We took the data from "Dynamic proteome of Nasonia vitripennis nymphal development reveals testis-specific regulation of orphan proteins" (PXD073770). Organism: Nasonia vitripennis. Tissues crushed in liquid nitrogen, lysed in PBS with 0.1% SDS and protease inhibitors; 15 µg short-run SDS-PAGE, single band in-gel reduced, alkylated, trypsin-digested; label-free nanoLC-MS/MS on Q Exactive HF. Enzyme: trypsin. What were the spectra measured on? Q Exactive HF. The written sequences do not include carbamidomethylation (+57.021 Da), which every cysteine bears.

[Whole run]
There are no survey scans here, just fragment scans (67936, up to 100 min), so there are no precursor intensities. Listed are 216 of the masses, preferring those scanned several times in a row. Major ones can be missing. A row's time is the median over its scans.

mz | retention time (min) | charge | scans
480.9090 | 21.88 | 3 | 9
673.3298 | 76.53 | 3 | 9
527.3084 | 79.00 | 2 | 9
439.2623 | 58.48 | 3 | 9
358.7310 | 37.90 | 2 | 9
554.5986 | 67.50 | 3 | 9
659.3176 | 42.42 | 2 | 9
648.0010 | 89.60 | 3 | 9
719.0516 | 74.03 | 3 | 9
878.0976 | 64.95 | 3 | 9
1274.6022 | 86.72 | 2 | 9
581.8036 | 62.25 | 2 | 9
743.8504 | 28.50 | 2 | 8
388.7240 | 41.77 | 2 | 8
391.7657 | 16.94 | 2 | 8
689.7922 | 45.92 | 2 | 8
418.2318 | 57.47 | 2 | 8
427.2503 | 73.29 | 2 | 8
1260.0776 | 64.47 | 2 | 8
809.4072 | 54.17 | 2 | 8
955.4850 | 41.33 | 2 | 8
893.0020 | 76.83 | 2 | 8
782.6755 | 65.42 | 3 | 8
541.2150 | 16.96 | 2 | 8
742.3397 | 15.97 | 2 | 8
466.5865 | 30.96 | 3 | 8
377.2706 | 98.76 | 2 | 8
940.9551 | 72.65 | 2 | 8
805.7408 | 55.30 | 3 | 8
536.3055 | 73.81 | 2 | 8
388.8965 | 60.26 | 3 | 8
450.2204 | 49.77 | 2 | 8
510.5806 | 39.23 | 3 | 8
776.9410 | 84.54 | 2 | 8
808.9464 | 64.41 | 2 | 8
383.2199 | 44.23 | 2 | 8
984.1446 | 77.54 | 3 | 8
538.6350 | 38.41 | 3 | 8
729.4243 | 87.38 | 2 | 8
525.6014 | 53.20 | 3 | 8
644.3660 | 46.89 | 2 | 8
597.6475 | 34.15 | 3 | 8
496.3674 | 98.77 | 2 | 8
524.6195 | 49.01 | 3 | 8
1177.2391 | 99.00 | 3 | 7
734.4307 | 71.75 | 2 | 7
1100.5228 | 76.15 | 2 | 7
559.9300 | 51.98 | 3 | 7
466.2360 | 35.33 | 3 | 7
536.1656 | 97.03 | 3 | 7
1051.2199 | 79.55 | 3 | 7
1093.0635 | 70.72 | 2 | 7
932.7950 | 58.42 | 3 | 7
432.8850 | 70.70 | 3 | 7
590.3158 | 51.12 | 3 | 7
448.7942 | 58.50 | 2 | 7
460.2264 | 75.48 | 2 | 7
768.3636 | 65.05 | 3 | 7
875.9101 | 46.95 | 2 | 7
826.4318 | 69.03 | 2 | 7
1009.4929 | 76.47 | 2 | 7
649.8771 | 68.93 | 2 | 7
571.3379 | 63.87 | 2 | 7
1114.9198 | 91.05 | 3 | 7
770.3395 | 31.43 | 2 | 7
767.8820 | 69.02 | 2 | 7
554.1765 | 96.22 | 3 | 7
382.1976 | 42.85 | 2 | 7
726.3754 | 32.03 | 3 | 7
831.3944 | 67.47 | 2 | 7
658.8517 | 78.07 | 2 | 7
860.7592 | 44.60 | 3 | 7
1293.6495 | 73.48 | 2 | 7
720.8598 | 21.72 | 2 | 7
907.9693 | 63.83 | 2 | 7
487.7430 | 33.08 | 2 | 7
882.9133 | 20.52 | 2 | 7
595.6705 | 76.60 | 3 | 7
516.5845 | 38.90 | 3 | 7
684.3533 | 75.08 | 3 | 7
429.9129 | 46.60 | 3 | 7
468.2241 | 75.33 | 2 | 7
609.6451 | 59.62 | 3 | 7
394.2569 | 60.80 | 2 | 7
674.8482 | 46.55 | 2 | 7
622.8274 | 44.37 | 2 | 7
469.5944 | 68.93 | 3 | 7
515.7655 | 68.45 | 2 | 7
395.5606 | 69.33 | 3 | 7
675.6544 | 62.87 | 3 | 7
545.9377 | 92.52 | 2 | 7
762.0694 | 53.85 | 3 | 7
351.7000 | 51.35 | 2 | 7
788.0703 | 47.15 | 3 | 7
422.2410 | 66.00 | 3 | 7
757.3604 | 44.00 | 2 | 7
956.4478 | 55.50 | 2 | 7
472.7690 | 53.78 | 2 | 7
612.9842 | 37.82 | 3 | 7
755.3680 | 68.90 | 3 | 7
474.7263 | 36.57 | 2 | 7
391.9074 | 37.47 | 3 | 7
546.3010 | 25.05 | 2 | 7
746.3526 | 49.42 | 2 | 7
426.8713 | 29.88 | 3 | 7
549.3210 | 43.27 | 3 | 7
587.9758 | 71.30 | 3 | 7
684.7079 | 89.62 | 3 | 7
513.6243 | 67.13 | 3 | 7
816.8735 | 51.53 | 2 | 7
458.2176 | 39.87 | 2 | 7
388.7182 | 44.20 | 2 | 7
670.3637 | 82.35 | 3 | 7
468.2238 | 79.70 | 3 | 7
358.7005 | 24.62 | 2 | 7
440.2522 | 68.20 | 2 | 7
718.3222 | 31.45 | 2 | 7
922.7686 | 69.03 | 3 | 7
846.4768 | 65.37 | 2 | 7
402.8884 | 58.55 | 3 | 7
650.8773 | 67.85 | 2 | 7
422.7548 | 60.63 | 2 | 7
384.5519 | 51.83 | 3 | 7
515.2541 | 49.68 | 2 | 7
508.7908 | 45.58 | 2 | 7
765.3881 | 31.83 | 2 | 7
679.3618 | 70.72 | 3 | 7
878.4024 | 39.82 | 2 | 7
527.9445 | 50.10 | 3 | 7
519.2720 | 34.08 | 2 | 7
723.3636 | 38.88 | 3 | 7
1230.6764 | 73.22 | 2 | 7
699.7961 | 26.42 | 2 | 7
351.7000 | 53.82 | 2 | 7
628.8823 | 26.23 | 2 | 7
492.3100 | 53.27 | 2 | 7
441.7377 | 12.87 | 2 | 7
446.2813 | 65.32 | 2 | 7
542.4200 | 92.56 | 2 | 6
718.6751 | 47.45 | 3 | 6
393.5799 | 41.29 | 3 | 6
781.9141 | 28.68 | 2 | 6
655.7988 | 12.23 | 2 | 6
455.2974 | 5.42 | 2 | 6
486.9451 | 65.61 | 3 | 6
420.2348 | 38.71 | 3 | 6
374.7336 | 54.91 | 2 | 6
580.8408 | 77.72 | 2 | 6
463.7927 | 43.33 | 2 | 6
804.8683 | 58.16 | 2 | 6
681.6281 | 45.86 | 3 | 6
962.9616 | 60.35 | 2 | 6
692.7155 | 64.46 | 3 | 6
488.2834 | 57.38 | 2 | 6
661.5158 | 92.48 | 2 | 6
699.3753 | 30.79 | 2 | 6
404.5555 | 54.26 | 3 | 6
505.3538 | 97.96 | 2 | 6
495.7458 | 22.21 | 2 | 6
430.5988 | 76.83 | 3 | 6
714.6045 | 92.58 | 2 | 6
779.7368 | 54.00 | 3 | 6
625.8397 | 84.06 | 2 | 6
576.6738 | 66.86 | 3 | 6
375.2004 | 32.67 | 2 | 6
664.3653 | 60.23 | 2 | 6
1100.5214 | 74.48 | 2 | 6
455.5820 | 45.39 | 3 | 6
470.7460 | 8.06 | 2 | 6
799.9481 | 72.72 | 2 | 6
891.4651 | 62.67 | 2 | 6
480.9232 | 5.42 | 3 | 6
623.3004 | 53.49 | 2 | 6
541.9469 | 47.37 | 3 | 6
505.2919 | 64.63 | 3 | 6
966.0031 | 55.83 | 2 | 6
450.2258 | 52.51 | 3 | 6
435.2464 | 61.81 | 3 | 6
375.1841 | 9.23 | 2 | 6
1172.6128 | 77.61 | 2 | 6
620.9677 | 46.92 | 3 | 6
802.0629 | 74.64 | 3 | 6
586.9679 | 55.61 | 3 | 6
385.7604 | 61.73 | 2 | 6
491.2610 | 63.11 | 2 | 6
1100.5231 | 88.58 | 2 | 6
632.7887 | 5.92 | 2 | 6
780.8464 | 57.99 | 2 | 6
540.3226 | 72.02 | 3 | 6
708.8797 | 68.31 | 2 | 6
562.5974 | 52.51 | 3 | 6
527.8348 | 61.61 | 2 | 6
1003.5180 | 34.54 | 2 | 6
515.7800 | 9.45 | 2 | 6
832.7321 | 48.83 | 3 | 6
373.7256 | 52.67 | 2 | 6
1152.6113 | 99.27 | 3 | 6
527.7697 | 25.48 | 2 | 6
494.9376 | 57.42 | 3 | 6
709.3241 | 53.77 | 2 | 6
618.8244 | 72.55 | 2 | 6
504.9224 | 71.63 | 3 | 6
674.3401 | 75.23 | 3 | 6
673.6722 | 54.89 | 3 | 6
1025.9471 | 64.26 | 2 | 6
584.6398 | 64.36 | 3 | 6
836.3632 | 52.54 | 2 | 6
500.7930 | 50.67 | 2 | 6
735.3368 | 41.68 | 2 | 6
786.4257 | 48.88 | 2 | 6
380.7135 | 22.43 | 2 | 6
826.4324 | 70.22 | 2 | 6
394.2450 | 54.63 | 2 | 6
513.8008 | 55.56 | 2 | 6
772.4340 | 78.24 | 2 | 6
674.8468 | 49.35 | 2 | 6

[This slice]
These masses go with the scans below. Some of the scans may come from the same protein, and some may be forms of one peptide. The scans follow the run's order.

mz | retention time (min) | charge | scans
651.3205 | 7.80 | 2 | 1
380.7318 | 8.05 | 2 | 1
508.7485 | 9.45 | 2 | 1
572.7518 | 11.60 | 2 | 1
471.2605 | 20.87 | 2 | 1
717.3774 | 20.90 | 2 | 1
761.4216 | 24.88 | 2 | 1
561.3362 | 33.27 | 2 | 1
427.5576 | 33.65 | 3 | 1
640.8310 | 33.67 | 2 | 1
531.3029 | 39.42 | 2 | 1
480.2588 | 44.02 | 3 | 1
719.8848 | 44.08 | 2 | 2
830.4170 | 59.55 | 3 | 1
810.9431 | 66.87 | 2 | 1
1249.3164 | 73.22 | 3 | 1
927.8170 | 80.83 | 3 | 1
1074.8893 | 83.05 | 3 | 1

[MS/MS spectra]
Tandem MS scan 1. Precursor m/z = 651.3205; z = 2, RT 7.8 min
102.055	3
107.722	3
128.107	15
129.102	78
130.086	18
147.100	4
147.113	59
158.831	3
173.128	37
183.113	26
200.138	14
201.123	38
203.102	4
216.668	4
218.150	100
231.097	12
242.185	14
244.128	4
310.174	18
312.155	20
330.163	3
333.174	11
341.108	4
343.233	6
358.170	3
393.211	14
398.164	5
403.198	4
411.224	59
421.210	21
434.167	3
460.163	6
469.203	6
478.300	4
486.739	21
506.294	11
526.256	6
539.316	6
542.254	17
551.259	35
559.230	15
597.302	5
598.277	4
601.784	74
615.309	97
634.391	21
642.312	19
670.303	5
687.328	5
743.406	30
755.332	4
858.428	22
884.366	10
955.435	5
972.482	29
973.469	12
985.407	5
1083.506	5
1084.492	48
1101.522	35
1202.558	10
Annotation:
147.113,y1
218.150,y2
333.174,y3
615.309,y6
743.406,y7
858.428,y8
972.482,y9
486.739,y9(2+)
1101.522,y10
551.259,y10(2+)
1202.558,y11
601.784,y11(2+)
201.123,b2
330.163,b3
559.230,b5
687.328,b6
1084.492,b10
129.102,y1-H2O
130.086,y1-NH3
200.138,y2-H2O
597.302,y6-H2O
598.277,y6-NH3
421.210,y8-NH3(2+)
955.435,y9-NH3
1083.506,y10-H2O
542.254,y10-H2O(2+)
183.113,b2-H2O
312.155,b3-H2O
670.303,b6-NH3
173.128,a2
642.312,precursor-H2O(2+)
203.102,int TE-CO
231.097,int TE
244.128,int DK
358.170,int NDK
398.164,int PNAD
460.163,int TEND
469.203,int PNADA
102.055,immonium E
Suggested sequence: VTENDKPNADAK
Assignment confidence: 99%
Protein: Uncharacterized protein (100679147, A0A7M7GIU8)

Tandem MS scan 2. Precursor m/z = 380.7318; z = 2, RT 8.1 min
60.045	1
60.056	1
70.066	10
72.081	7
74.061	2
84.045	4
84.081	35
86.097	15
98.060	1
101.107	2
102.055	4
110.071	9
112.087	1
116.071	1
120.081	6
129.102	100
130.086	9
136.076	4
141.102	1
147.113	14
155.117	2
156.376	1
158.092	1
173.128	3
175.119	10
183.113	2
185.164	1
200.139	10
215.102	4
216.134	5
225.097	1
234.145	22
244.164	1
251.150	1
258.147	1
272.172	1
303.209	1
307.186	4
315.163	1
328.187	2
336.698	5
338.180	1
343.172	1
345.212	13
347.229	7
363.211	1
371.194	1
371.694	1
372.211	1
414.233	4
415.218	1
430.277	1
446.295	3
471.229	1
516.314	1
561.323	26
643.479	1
Annotation:
147.113,y1
234.145,y2
347.229,y3
446.295,y4
561.323,y5
345.212,y6(2+)
200.139,b2
315.163,b3
414.233,b4
129.102,y1-H2O
130.086,y1-NH3
216.134,y2-H2O
336.698,y6-NH3(2+)
183.113,b2-NH3
328.187,int DVI
415.218,int DVIS
60.045,immonium S
72.081,immonium V
84.081,immonium K-NH3
86.097,immonium L/I
101.107,immonium K
Suggested sequence: AKDVISK
Assignment confidence: 99%
Protein: Choline/carnitine acyltransferase domain-containing protein (A0A7M7LSA6)

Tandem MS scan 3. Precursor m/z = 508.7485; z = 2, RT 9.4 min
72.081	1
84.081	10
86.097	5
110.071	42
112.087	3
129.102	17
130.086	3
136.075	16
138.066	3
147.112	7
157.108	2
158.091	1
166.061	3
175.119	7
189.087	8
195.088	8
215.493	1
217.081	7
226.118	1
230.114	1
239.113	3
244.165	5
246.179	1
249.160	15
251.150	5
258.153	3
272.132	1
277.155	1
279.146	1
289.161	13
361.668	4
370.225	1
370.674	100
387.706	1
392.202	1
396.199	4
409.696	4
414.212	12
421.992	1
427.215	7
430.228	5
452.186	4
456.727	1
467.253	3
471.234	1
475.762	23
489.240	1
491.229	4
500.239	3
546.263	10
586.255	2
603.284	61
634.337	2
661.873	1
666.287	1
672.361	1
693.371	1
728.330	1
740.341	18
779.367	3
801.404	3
Annotation:
175.119,y1
289.161,y2
489.240,y4
546.263,y5
603.284,y6
740.341,y7
370.674,y7(2+)
427.215,y8(2+)
277.155,b2
414.212,b3
471.234,b4
728.330,b7
157.108,y1-H2O
158.091,y1-NH3
272.132,y2-NH3
586.255,y6-NH3
361.668,y7-H2O(2+)
396.199,b3-H2O
249.160,a2
500.239,precursor-NH3(2+)
195.088,int HG
251.150,int LH
86.097,immonium L/I
110.071,immonium H
112.087,immonium R-NH3
136.075,immonium Y
Suggested sequence: YLHGGAENR
Assignment confidence: 99%
Protein: Choline/carnitine acyltransferase domain-containing protein (A0A7M7LSA6)

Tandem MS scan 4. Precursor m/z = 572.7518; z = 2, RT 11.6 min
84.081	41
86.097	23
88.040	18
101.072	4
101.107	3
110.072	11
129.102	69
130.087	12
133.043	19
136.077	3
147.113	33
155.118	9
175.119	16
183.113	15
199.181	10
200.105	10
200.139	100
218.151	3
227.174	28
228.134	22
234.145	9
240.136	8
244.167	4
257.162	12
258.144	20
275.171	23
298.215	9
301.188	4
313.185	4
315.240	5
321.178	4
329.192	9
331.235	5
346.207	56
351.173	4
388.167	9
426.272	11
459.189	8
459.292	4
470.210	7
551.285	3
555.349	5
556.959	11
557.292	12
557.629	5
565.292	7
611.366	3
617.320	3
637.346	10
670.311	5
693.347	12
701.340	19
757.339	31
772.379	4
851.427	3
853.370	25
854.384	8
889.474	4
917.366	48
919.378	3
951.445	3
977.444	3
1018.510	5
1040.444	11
Annotation:
147.113,y1
234.145,y2
321.178,y3
670.311,y6
757.339,y7
917.366,y8
459.189,y8(2+)
228.134,b2
388.167,b3
129.102,y1-H2O
130.087,y1-NH3
853.370,y8-CH4SO
200.139,a2
84.081,immonium K-NH3
86.097,immonium L/I
101.107,immonium K
133.043,immonium C(cam)
Suggested sequence: NLCSTM[+15.9949]TSSK
Assignment confidence: 99%
Protein: Choline/carnitine acyltransferase domain-containing protein (A0A7M7LSA6)

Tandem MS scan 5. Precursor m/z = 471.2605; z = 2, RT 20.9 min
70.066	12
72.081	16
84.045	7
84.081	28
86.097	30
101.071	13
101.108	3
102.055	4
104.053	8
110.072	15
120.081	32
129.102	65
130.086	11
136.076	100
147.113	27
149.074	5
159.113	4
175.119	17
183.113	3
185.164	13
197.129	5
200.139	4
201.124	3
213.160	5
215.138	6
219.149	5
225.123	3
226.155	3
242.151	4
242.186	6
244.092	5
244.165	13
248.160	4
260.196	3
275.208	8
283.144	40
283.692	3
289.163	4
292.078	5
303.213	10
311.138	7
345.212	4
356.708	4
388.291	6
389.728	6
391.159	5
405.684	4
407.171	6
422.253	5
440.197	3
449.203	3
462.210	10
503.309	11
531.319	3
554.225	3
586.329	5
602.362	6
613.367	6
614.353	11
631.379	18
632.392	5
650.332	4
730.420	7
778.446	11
Annotation:
147.113,y1
275.208,y2
388.291,y3
631.379,y5
778.446,y6
389.728,y6(2+)
311.138,b2
554.225,b4
129.102,y1-H2O
130.086,y1-NH3
613.367,y5-H2O
614.353,y5-NH3
283.144,a2
242.186,int IK
244.092,int QD
391.159,int FQD
84.045,immonium Q-NH3
84.081,immonium K-NH3
86.097,immonium L/I
101.071,immonium Q
101.108,immonium K
120.081,immonium F
136.076,immonium Y
Suggested sequence: YFQDIKK
Assignment confidence: 99%
Protein: Choline/carnitine acyltransferase domain-containing protein (A0A7M7LSA6)

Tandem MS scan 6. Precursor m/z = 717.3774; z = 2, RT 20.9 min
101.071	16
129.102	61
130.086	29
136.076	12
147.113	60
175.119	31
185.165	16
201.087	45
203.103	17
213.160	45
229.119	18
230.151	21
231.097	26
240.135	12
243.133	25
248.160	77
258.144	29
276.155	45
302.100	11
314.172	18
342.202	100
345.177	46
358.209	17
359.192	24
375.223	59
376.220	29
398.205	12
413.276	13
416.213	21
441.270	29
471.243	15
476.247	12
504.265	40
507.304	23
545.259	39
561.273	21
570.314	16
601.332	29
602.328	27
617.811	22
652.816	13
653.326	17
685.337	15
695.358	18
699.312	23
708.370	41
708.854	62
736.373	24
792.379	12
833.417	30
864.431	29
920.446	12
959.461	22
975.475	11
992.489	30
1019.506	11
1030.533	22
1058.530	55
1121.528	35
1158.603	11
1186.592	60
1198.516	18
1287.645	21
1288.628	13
Annotation:
147.113,y1
248.160,y2
376.220,y3
736.373,y6
833.417,y7
602.328,y10(2+)
231.097,b2
601.332,b5
959.461,b8
1058.530,b9
1186.592,b10
1287.645,b11
129.102,y1-H2O
130.086,y1-NH3
230.151,y2-H2O
358.209,y3-H2O
359.192,y3-NH3
203.103,a2
1030.533,a9
708.370,precursor-H2O(2+)
708.854,precursor-NH3(2+)
101.071,immonium Q
Suggested sequence: TETLRPCTVQTK
Assignment confidence: 98%
Protein: Choline/carnitine acyltransferase domain-containing protein (A0A7M7LSA6)

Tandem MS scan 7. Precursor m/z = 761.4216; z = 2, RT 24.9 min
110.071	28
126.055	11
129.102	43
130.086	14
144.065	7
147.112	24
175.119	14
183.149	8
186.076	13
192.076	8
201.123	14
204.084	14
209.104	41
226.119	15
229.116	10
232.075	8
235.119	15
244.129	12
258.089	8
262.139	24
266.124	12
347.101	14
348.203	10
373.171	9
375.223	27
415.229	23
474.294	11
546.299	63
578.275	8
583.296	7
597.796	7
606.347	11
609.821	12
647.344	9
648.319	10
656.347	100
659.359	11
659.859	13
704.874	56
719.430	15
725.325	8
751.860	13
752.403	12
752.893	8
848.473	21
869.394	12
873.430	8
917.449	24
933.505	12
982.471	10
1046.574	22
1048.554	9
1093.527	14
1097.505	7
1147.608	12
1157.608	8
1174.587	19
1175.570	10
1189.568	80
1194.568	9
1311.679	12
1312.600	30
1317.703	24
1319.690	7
Annotation:
147.112,y1
262.139,y2
375.223,y3
474.294,y4
1046.574,y9
1311.679,y11
656.347,y11(2+)
704.874,y12(2+)
348.203,b3
1147.608,b10
129.102,y1-H2O
130.086,y1-NH3
244.129,y2-H2O
1157.608,y10-NH3
647.344,y11-H2O(2+)
917.449,b8-H2O
183.149,a2
373.171,int KDE
110.071,immonium H
Suggested sequence: IPHQSKDEIVLDK
Assignment confidence: 90%
Protein: Choline/carnitine acyltransferase domain-containing protein (A0A7M7LSA6)

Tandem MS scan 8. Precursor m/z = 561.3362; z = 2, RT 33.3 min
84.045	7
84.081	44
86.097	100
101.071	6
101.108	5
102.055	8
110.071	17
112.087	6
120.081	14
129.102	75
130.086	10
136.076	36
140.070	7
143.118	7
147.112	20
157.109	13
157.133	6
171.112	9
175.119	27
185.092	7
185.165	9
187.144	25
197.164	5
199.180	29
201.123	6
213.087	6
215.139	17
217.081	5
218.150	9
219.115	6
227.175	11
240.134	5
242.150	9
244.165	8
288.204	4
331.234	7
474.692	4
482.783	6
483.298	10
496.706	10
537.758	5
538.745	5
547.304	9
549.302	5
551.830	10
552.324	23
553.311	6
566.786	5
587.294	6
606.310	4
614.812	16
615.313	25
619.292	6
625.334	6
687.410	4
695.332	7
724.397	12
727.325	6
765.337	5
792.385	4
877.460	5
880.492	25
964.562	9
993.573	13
Annotation:
175.119,y1
625.334,y5
724.397,y6
880.492,y8
993.573,y9
157.109,y1-H2O
101.108,a1
552.324,precursor-H2O(2+)
84.081,immonium K-NH3
86.097,immonium L/I
112.087,immonium R-NH3
136.076,immonium Y
Suggested sequence: KLGVVVTSYR
Assignment confidence: 85%
Protein: Choline/carnitine acyltransferase domain-containing protein (A0A7M7LSA6)

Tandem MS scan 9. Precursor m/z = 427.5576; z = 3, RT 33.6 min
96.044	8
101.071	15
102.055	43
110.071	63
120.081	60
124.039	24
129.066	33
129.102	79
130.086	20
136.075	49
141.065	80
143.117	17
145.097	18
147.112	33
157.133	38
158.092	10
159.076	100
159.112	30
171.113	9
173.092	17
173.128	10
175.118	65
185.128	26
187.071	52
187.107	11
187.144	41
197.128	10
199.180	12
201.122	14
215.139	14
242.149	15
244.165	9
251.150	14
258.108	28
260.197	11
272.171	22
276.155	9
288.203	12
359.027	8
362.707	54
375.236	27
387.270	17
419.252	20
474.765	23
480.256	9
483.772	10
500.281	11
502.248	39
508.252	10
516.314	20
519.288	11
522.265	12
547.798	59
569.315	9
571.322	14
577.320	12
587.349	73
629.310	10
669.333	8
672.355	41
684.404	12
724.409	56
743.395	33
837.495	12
Annotation:
175.118,y1
387.270,y3
516.314,y4
587.349,y5
724.409,y6
362.707,y6(2+)
837.495,y7
419.252,y7(2+)
483.772,y8(2+)
519.288,y9(2+)
547.798,y10(2+)
187.071,b2
158.092,y1-NH3
474.765,y8-H2O(2+)
159.076,a2
258.108,int EGA
102.055,immonium E
110.071,immonium H
Suggested sequence: GEGAELHAELVR
Assignment confidence: 99%
Protein: Choline/carnitine acyltransferase domain-containing protein (A0A7M7LSA6)

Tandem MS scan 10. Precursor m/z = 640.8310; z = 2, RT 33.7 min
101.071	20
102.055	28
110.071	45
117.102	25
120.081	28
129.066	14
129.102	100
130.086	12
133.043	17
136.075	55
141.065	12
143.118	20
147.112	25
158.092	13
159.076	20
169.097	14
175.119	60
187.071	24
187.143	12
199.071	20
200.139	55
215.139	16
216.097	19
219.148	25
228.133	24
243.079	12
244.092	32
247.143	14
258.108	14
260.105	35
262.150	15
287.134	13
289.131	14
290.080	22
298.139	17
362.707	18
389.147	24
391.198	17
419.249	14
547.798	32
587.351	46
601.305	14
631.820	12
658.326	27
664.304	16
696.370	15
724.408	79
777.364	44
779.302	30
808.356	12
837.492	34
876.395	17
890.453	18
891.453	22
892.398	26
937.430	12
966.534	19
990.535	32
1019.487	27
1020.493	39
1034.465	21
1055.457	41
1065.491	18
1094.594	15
Same neutral mass as scan 9, at another charge and at about the same time. The peaks in common include that scan's b2, y1, y5, y6, y6(2+), y7, y7(2+) and y10(2+).
Annotation:
175.119,y1
587.351,y5
724.408,y6
362.707,y6(2+)
837.492,y7
419.249,y7(2+)
966.534,y8
1094.594,y10
547.798,y10(2+)
187.071,b2
244.092,b3
158.092,y1-NH3
159.076,a2
216.097,a3
631.820,precursor-H2O(2+)
258.108,int EGA
102.055,immonium E
110.071,immonium H
Suggested sequence: GEGAELHAELVR
Assignment confidence: 99%
Protein: Choline/carnitine acyltransferase domain-containing protein (A0A7M7LSA6)

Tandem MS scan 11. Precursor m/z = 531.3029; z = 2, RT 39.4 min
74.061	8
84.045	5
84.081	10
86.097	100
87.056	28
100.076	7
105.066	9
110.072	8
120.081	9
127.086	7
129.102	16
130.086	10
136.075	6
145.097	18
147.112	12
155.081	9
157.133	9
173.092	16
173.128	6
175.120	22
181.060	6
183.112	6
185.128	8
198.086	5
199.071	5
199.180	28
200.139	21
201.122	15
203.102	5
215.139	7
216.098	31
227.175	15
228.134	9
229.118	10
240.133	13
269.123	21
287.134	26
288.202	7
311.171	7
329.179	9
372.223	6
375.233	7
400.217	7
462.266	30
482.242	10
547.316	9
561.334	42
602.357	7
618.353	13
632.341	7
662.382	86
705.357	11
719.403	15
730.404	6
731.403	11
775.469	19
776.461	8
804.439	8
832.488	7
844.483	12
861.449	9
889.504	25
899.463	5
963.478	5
Annotation:
175.120,y1
288.202,y2
375.233,y3
462.266,y4
561.334,y5
662.382,y6
775.469,y7
889.504,y8
173.092,b2
287.134,b3
400.217,b4
155.081,b2-H2O
269.123,b3-H2O
145.097,a2
372.223,a4
173.128,int TV-CO
183.112,int TV-H2O
198.086,int TN-H2O
200.139,int NL-CO
201.122,int TV
215.139,int LT
216.098,int TN
228.134,int NL
311.171,int TNL-H2O
329.179,int TNL
74.061,immonium T
86.097,immonium L/I
87.056,immonium N
Suggested sequence: ATNLTVSSLR
Assignment confidence: 99%
Protein: Choline/carnitine acyltransferase domain-containing protein (A0A7M7LSA6)

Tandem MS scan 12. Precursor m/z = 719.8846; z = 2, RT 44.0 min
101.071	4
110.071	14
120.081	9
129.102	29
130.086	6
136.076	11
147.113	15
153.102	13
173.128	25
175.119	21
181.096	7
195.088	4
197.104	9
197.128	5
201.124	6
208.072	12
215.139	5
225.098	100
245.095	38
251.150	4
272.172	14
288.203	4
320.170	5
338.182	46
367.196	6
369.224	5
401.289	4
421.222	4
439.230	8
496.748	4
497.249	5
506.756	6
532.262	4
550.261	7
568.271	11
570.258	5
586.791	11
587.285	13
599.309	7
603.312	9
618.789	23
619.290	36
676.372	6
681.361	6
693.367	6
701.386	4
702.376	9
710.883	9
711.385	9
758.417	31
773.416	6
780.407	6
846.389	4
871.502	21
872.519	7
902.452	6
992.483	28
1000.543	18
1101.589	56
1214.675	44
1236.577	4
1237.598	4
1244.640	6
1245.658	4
Annotation:
175.119,y1
288.203,y2
401.289,y3
758.417,y7
871.502,y8
1000.543,y9
1101.589,y10
1214.675,y11
676.372,y12(2+)
225.098,b2
338.182,b3
439.230,b4
568.271,b5
681.361,b6
320.170,b3-H2O
421.222,b4-H2O
550.261,b5-H2O
197.104,a2
710.883,precursor-H2O(2+)
197.128,int LT-H2O
215.139,int LT
251.150,int HL
110.071,immonium H
711.385,precursor-H2O(2+) M+1
Suggested sequence: SHLTEIGNGEILR
Assignment confidence: 99%
Protein: Choline/carnitine acyltransferase domain-containing protein (A0A7M7LSA6)
Looks chimeric with: SLPM[+15.9949]PDHYIGYK/2 at m/z 718.85, with y1 147.113, b2 201.124, y3 367.196, y6 780.407, y8 992.483, y10 1236.577

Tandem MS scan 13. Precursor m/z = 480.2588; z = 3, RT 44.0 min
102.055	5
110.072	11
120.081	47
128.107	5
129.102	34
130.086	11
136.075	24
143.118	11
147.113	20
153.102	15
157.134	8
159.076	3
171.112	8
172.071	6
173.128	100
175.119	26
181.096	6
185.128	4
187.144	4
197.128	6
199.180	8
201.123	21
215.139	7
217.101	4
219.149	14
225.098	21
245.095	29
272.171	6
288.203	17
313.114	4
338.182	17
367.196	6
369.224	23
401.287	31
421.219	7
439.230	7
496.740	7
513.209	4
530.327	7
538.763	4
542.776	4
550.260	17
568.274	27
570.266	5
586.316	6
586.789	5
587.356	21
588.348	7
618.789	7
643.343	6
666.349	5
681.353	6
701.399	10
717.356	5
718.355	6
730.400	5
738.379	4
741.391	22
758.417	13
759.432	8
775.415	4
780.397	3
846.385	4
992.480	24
The same neutral mass as scan 12, in a different charge state and at about the same time. The peaks in common include scan 12's b3, b4, b5, b6, y1, y2, y3 and y7.
Annotation:
175.119,y1
288.203,y2
401.287,y3
530.327,y4
587.356,y5
701.399,y6
758.417,y7
225.098,b2
338.182,b3
439.230,b4
568.274,b5
681.353,b6
738.379,b7
741.391,y7-NH3
421.219,b4-H2O
550.260,b5-H2O
102.055,immonium E
110.072,immonium H
Suggested sequence: SHLTEIGNGEILR
Assignment confidence: 99%
Protein: Choline/carnitine acyltransferase domain-containing protein (A0A7M7LSA6)

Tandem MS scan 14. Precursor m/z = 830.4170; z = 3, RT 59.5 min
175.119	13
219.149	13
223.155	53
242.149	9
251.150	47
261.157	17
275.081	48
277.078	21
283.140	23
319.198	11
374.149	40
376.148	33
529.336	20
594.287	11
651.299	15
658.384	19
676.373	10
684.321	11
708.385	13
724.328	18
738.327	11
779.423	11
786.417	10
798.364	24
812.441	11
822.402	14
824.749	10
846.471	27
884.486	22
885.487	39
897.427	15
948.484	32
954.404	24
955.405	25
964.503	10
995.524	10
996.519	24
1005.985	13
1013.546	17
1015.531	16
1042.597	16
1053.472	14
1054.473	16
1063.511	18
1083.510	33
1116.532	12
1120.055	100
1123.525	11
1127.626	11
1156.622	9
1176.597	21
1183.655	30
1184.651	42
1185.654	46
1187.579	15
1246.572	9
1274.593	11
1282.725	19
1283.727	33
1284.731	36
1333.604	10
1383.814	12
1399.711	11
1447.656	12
Annotation:
175.119,y1
676.373,y6
846.471,y8
1042.597,y10
1156.622,y11
1399.711,y13
948.484,y17(2+)
1005.985,y18(2+)
1063.511,y19(2+)
1120.055,y20(2+)
1176.597,y21(2+)
251.150,b2
594.287,b5
1333.604,b11
1447.656,b12
724.328,b12(2+)
822.402,b14(2+)
223.155,a2
824.749,precursor-NH3(3+)
Suggested sequence: HILDDQRPDNENPVGILTASER
Assignment confidence: 99%
Protein: Choline/carnitine acyltransferase domain-containing protein (A0A7M7LSA6)
Looks chimeric with: VLNSYWVAQDSSYK/2 at m/z 830.41, with y7 798.364, y8 897.427, y9 1083.510, y10 1246.572

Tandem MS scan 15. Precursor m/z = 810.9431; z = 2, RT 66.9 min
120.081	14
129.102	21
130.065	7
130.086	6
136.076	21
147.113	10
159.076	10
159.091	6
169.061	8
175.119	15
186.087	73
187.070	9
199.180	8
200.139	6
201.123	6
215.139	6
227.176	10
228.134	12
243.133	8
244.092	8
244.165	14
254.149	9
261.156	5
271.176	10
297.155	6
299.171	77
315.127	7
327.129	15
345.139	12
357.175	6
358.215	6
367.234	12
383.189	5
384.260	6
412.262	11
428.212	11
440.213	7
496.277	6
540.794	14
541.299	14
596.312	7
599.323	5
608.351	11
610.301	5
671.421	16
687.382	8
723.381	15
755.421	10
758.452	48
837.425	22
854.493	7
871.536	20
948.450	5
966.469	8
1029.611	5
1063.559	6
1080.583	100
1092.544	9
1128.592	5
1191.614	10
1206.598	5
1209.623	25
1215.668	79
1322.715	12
Annotation:
147.113,y1
244.165,y2
608.351,y5
755.421,y6
854.493,y7
1080.583,y9
540.794,y9(2+)
1209.623,y10
1322.715,y11
186.087,b2
299.171,b3
541.299,b5
129.102,y1-H2O
130.086,y1-NH3
1063.559,y9-NH3
1191.614,y10-H2O
596.312,y10-H2O(2+)
169.061,b2-NH3
271.176,a3
199.180,int LL-CO
200.139,int NL-CO
215.139,int LE-CO
227.176,int LL
228.134,int NL
243.133,int LE
610.301,int PEVFH
723.381,int PEVFHL
120.081,immonium F
Suggested sequence: ANLLEPEVFHLNPK
Assignment confidence: 99%
Protein: Choline/carnitine acyltransferase domain-containing protein (A0A7M7LSA6)

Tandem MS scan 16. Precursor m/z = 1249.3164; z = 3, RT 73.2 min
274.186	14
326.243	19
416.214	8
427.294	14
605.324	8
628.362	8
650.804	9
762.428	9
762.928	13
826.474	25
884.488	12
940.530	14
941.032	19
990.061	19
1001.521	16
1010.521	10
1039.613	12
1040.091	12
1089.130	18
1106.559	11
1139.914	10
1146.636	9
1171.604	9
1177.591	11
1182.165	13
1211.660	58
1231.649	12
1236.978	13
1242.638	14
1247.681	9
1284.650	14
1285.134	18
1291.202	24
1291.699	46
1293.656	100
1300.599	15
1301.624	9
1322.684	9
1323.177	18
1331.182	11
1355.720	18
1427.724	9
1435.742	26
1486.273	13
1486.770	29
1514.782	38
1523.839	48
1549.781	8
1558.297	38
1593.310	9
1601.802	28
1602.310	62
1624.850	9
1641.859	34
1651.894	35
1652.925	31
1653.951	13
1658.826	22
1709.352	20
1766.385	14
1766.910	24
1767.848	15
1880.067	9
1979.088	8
Annotation: no ion series assigned
Suggested sequence: no reliable match

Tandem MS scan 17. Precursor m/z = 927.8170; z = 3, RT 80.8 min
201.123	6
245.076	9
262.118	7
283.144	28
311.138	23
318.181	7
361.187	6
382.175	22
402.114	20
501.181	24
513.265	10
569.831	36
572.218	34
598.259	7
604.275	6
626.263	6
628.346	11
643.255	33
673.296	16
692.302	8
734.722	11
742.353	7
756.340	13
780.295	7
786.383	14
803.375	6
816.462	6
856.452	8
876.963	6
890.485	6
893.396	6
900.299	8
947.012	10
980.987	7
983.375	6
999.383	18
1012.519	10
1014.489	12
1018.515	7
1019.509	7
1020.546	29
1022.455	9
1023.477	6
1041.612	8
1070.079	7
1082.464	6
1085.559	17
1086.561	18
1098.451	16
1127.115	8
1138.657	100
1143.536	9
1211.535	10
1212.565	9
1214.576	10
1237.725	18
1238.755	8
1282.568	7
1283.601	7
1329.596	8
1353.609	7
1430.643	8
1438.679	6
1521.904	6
Annotation:
816.462,y7
1041.612,y9
1138.657,y10
569.831,y10(2+)
1237.725,y11
947.012,y17(2+)
1020.546,y18(2+)
1070.079,y19(2+)
311.138,b2
382.175,b3
742.353,b6
626.263,b5-NH3
283.144,a2
361.187,int FNV
Suggested sequence: FYAFNVFNEQGNIVPPKEIATNLR
Assignment confidence: 90%
Protein: Choline/carnitine acyltransferase domain-containing protein (A0A7M7LSA6)

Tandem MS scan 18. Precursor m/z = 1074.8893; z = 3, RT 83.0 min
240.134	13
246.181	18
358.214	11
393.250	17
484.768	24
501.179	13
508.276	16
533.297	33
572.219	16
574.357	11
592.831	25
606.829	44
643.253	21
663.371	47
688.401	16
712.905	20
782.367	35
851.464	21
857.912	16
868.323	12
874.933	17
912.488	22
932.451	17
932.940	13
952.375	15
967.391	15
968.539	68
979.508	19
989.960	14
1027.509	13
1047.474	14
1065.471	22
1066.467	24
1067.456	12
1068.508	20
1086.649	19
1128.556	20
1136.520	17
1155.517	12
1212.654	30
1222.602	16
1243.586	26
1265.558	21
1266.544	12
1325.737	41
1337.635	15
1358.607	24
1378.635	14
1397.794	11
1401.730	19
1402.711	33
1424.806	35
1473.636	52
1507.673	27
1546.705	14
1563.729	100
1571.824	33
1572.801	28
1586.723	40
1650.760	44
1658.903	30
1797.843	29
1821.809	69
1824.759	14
Annotation:
246.181,y2
574.357,y5
688.401,y6
851.464,y7
1222.602,y10
1337.635,y11
1563.729,y13
782.367,y13(2+)
1650.760,y14
1797.843,y15
968.539,b8
484.768,b8(2+)
533.297,b9(2+)
1212.654,b10
606.829,b10(2+)
1325.737,b11
663.371,b11(2+)
1424.806,b12
712.905,b12(2+)
1658.903,b14
1546.705,y13-NH3
358.214,int PFL
Suggested sequence: RPLPINYNPFLVFSPEDNEQYNSQLVK via the M+1 peak
Assignment confidence: 99%
Protein: Choline/carnitine acyltransferase domain-containing protein (A0A7M7LSA6)

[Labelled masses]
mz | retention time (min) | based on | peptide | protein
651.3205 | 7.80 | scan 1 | VTENDKPNADAK | Uncharacterized protein (A0A7M7GIU8)
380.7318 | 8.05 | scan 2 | AKDVISK | Choline/carnitine acyltransferase domain-containing protein (A0A7M7LSA6)
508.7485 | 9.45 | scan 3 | YLHGGAENR | Choline/carnitine acyltransferase domain-containing protein (A0A7M7LSA6)
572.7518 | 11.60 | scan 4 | NLCSTM[+15.9949]TSSK | Choline/carnitine acyltransferase domain-containing protein (A0A7M7LSA6)
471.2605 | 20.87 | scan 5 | YFQDIKK | Choline/carnitine acyltransferase domain-containing protein (A0A7M7LSA6)
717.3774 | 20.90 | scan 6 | TETLRPCTVQTK | Choline/carnitine acyltransferase domain-containing protein (A0A7M7LSA6)
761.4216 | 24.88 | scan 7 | IPHQSKDEIVLDK | Choline/carnitine acyltransferase domain-containing protein (A0A7M7LSA6)
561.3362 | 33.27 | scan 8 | KLGVVVTSYR | Choline/carnitine acyltransferase domain-containing protein (A0A7M7LSA6)
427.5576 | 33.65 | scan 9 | GEGAELHAELVR | Choline/carnitine acyltransferase domain-containing protein (A0A7M7LSA6)
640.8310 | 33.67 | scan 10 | GEGAELHAELVR | Choline/carnitine acyltransferase domain-containing protein (A0A7M7LSA6)
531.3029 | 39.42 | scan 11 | ATNLTVSSLR | Choline/carnitine acyltransferase domain-containing protein (A0A7M7LSA6)
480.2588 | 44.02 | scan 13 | SHLTEIGNGEILR | Choline/carnitine acyltransferase domain-containing protein (A0A7M7LSA6)
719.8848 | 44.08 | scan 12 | SHLTEIGNGEILR | Choline/carnitine acyltransferase domain-containing protein (A0A7M7LSA6)
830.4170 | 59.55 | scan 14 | HILDDQRPDNENPVGILTASER | Choline/carnitine acyltransferase domain-containing protein (A0A7M7LSA6)
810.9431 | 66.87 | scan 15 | ANLLEPEVFHLNPK | Choline/carnitine acyltransferase domain-containing protein (A0A7M7LSA6)
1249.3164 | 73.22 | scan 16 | unlabelled | -
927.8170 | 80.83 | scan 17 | FYAFNVFNEQGNIVPPKEIATNLR | Choline/carnitine acyltransferase domain-containing protein (A0A7M7LSA6)
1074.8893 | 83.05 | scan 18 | RPLPINYNPFLVFSPEDNEQYNSQLVK via the M+1 peak | Choline/carnitine acyltransferase domain-containing protein (A0A7M7LSA6)

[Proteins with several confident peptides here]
- Scans 2, 3, 4, 5, 6, 7, 8, 9, 10, 11, 12, 13, 14, 15, 17 and 18: 14 peptides of Choline/carnitine acyltransferase domain-containing protein (A0A7M7LSA6). These scans cover residues 96-107, 131-167, 174-187, 232-244, 257-302, 310-322, 349-357, 390-396, 430-436, 506-527 and 626-635 of its 661 residues.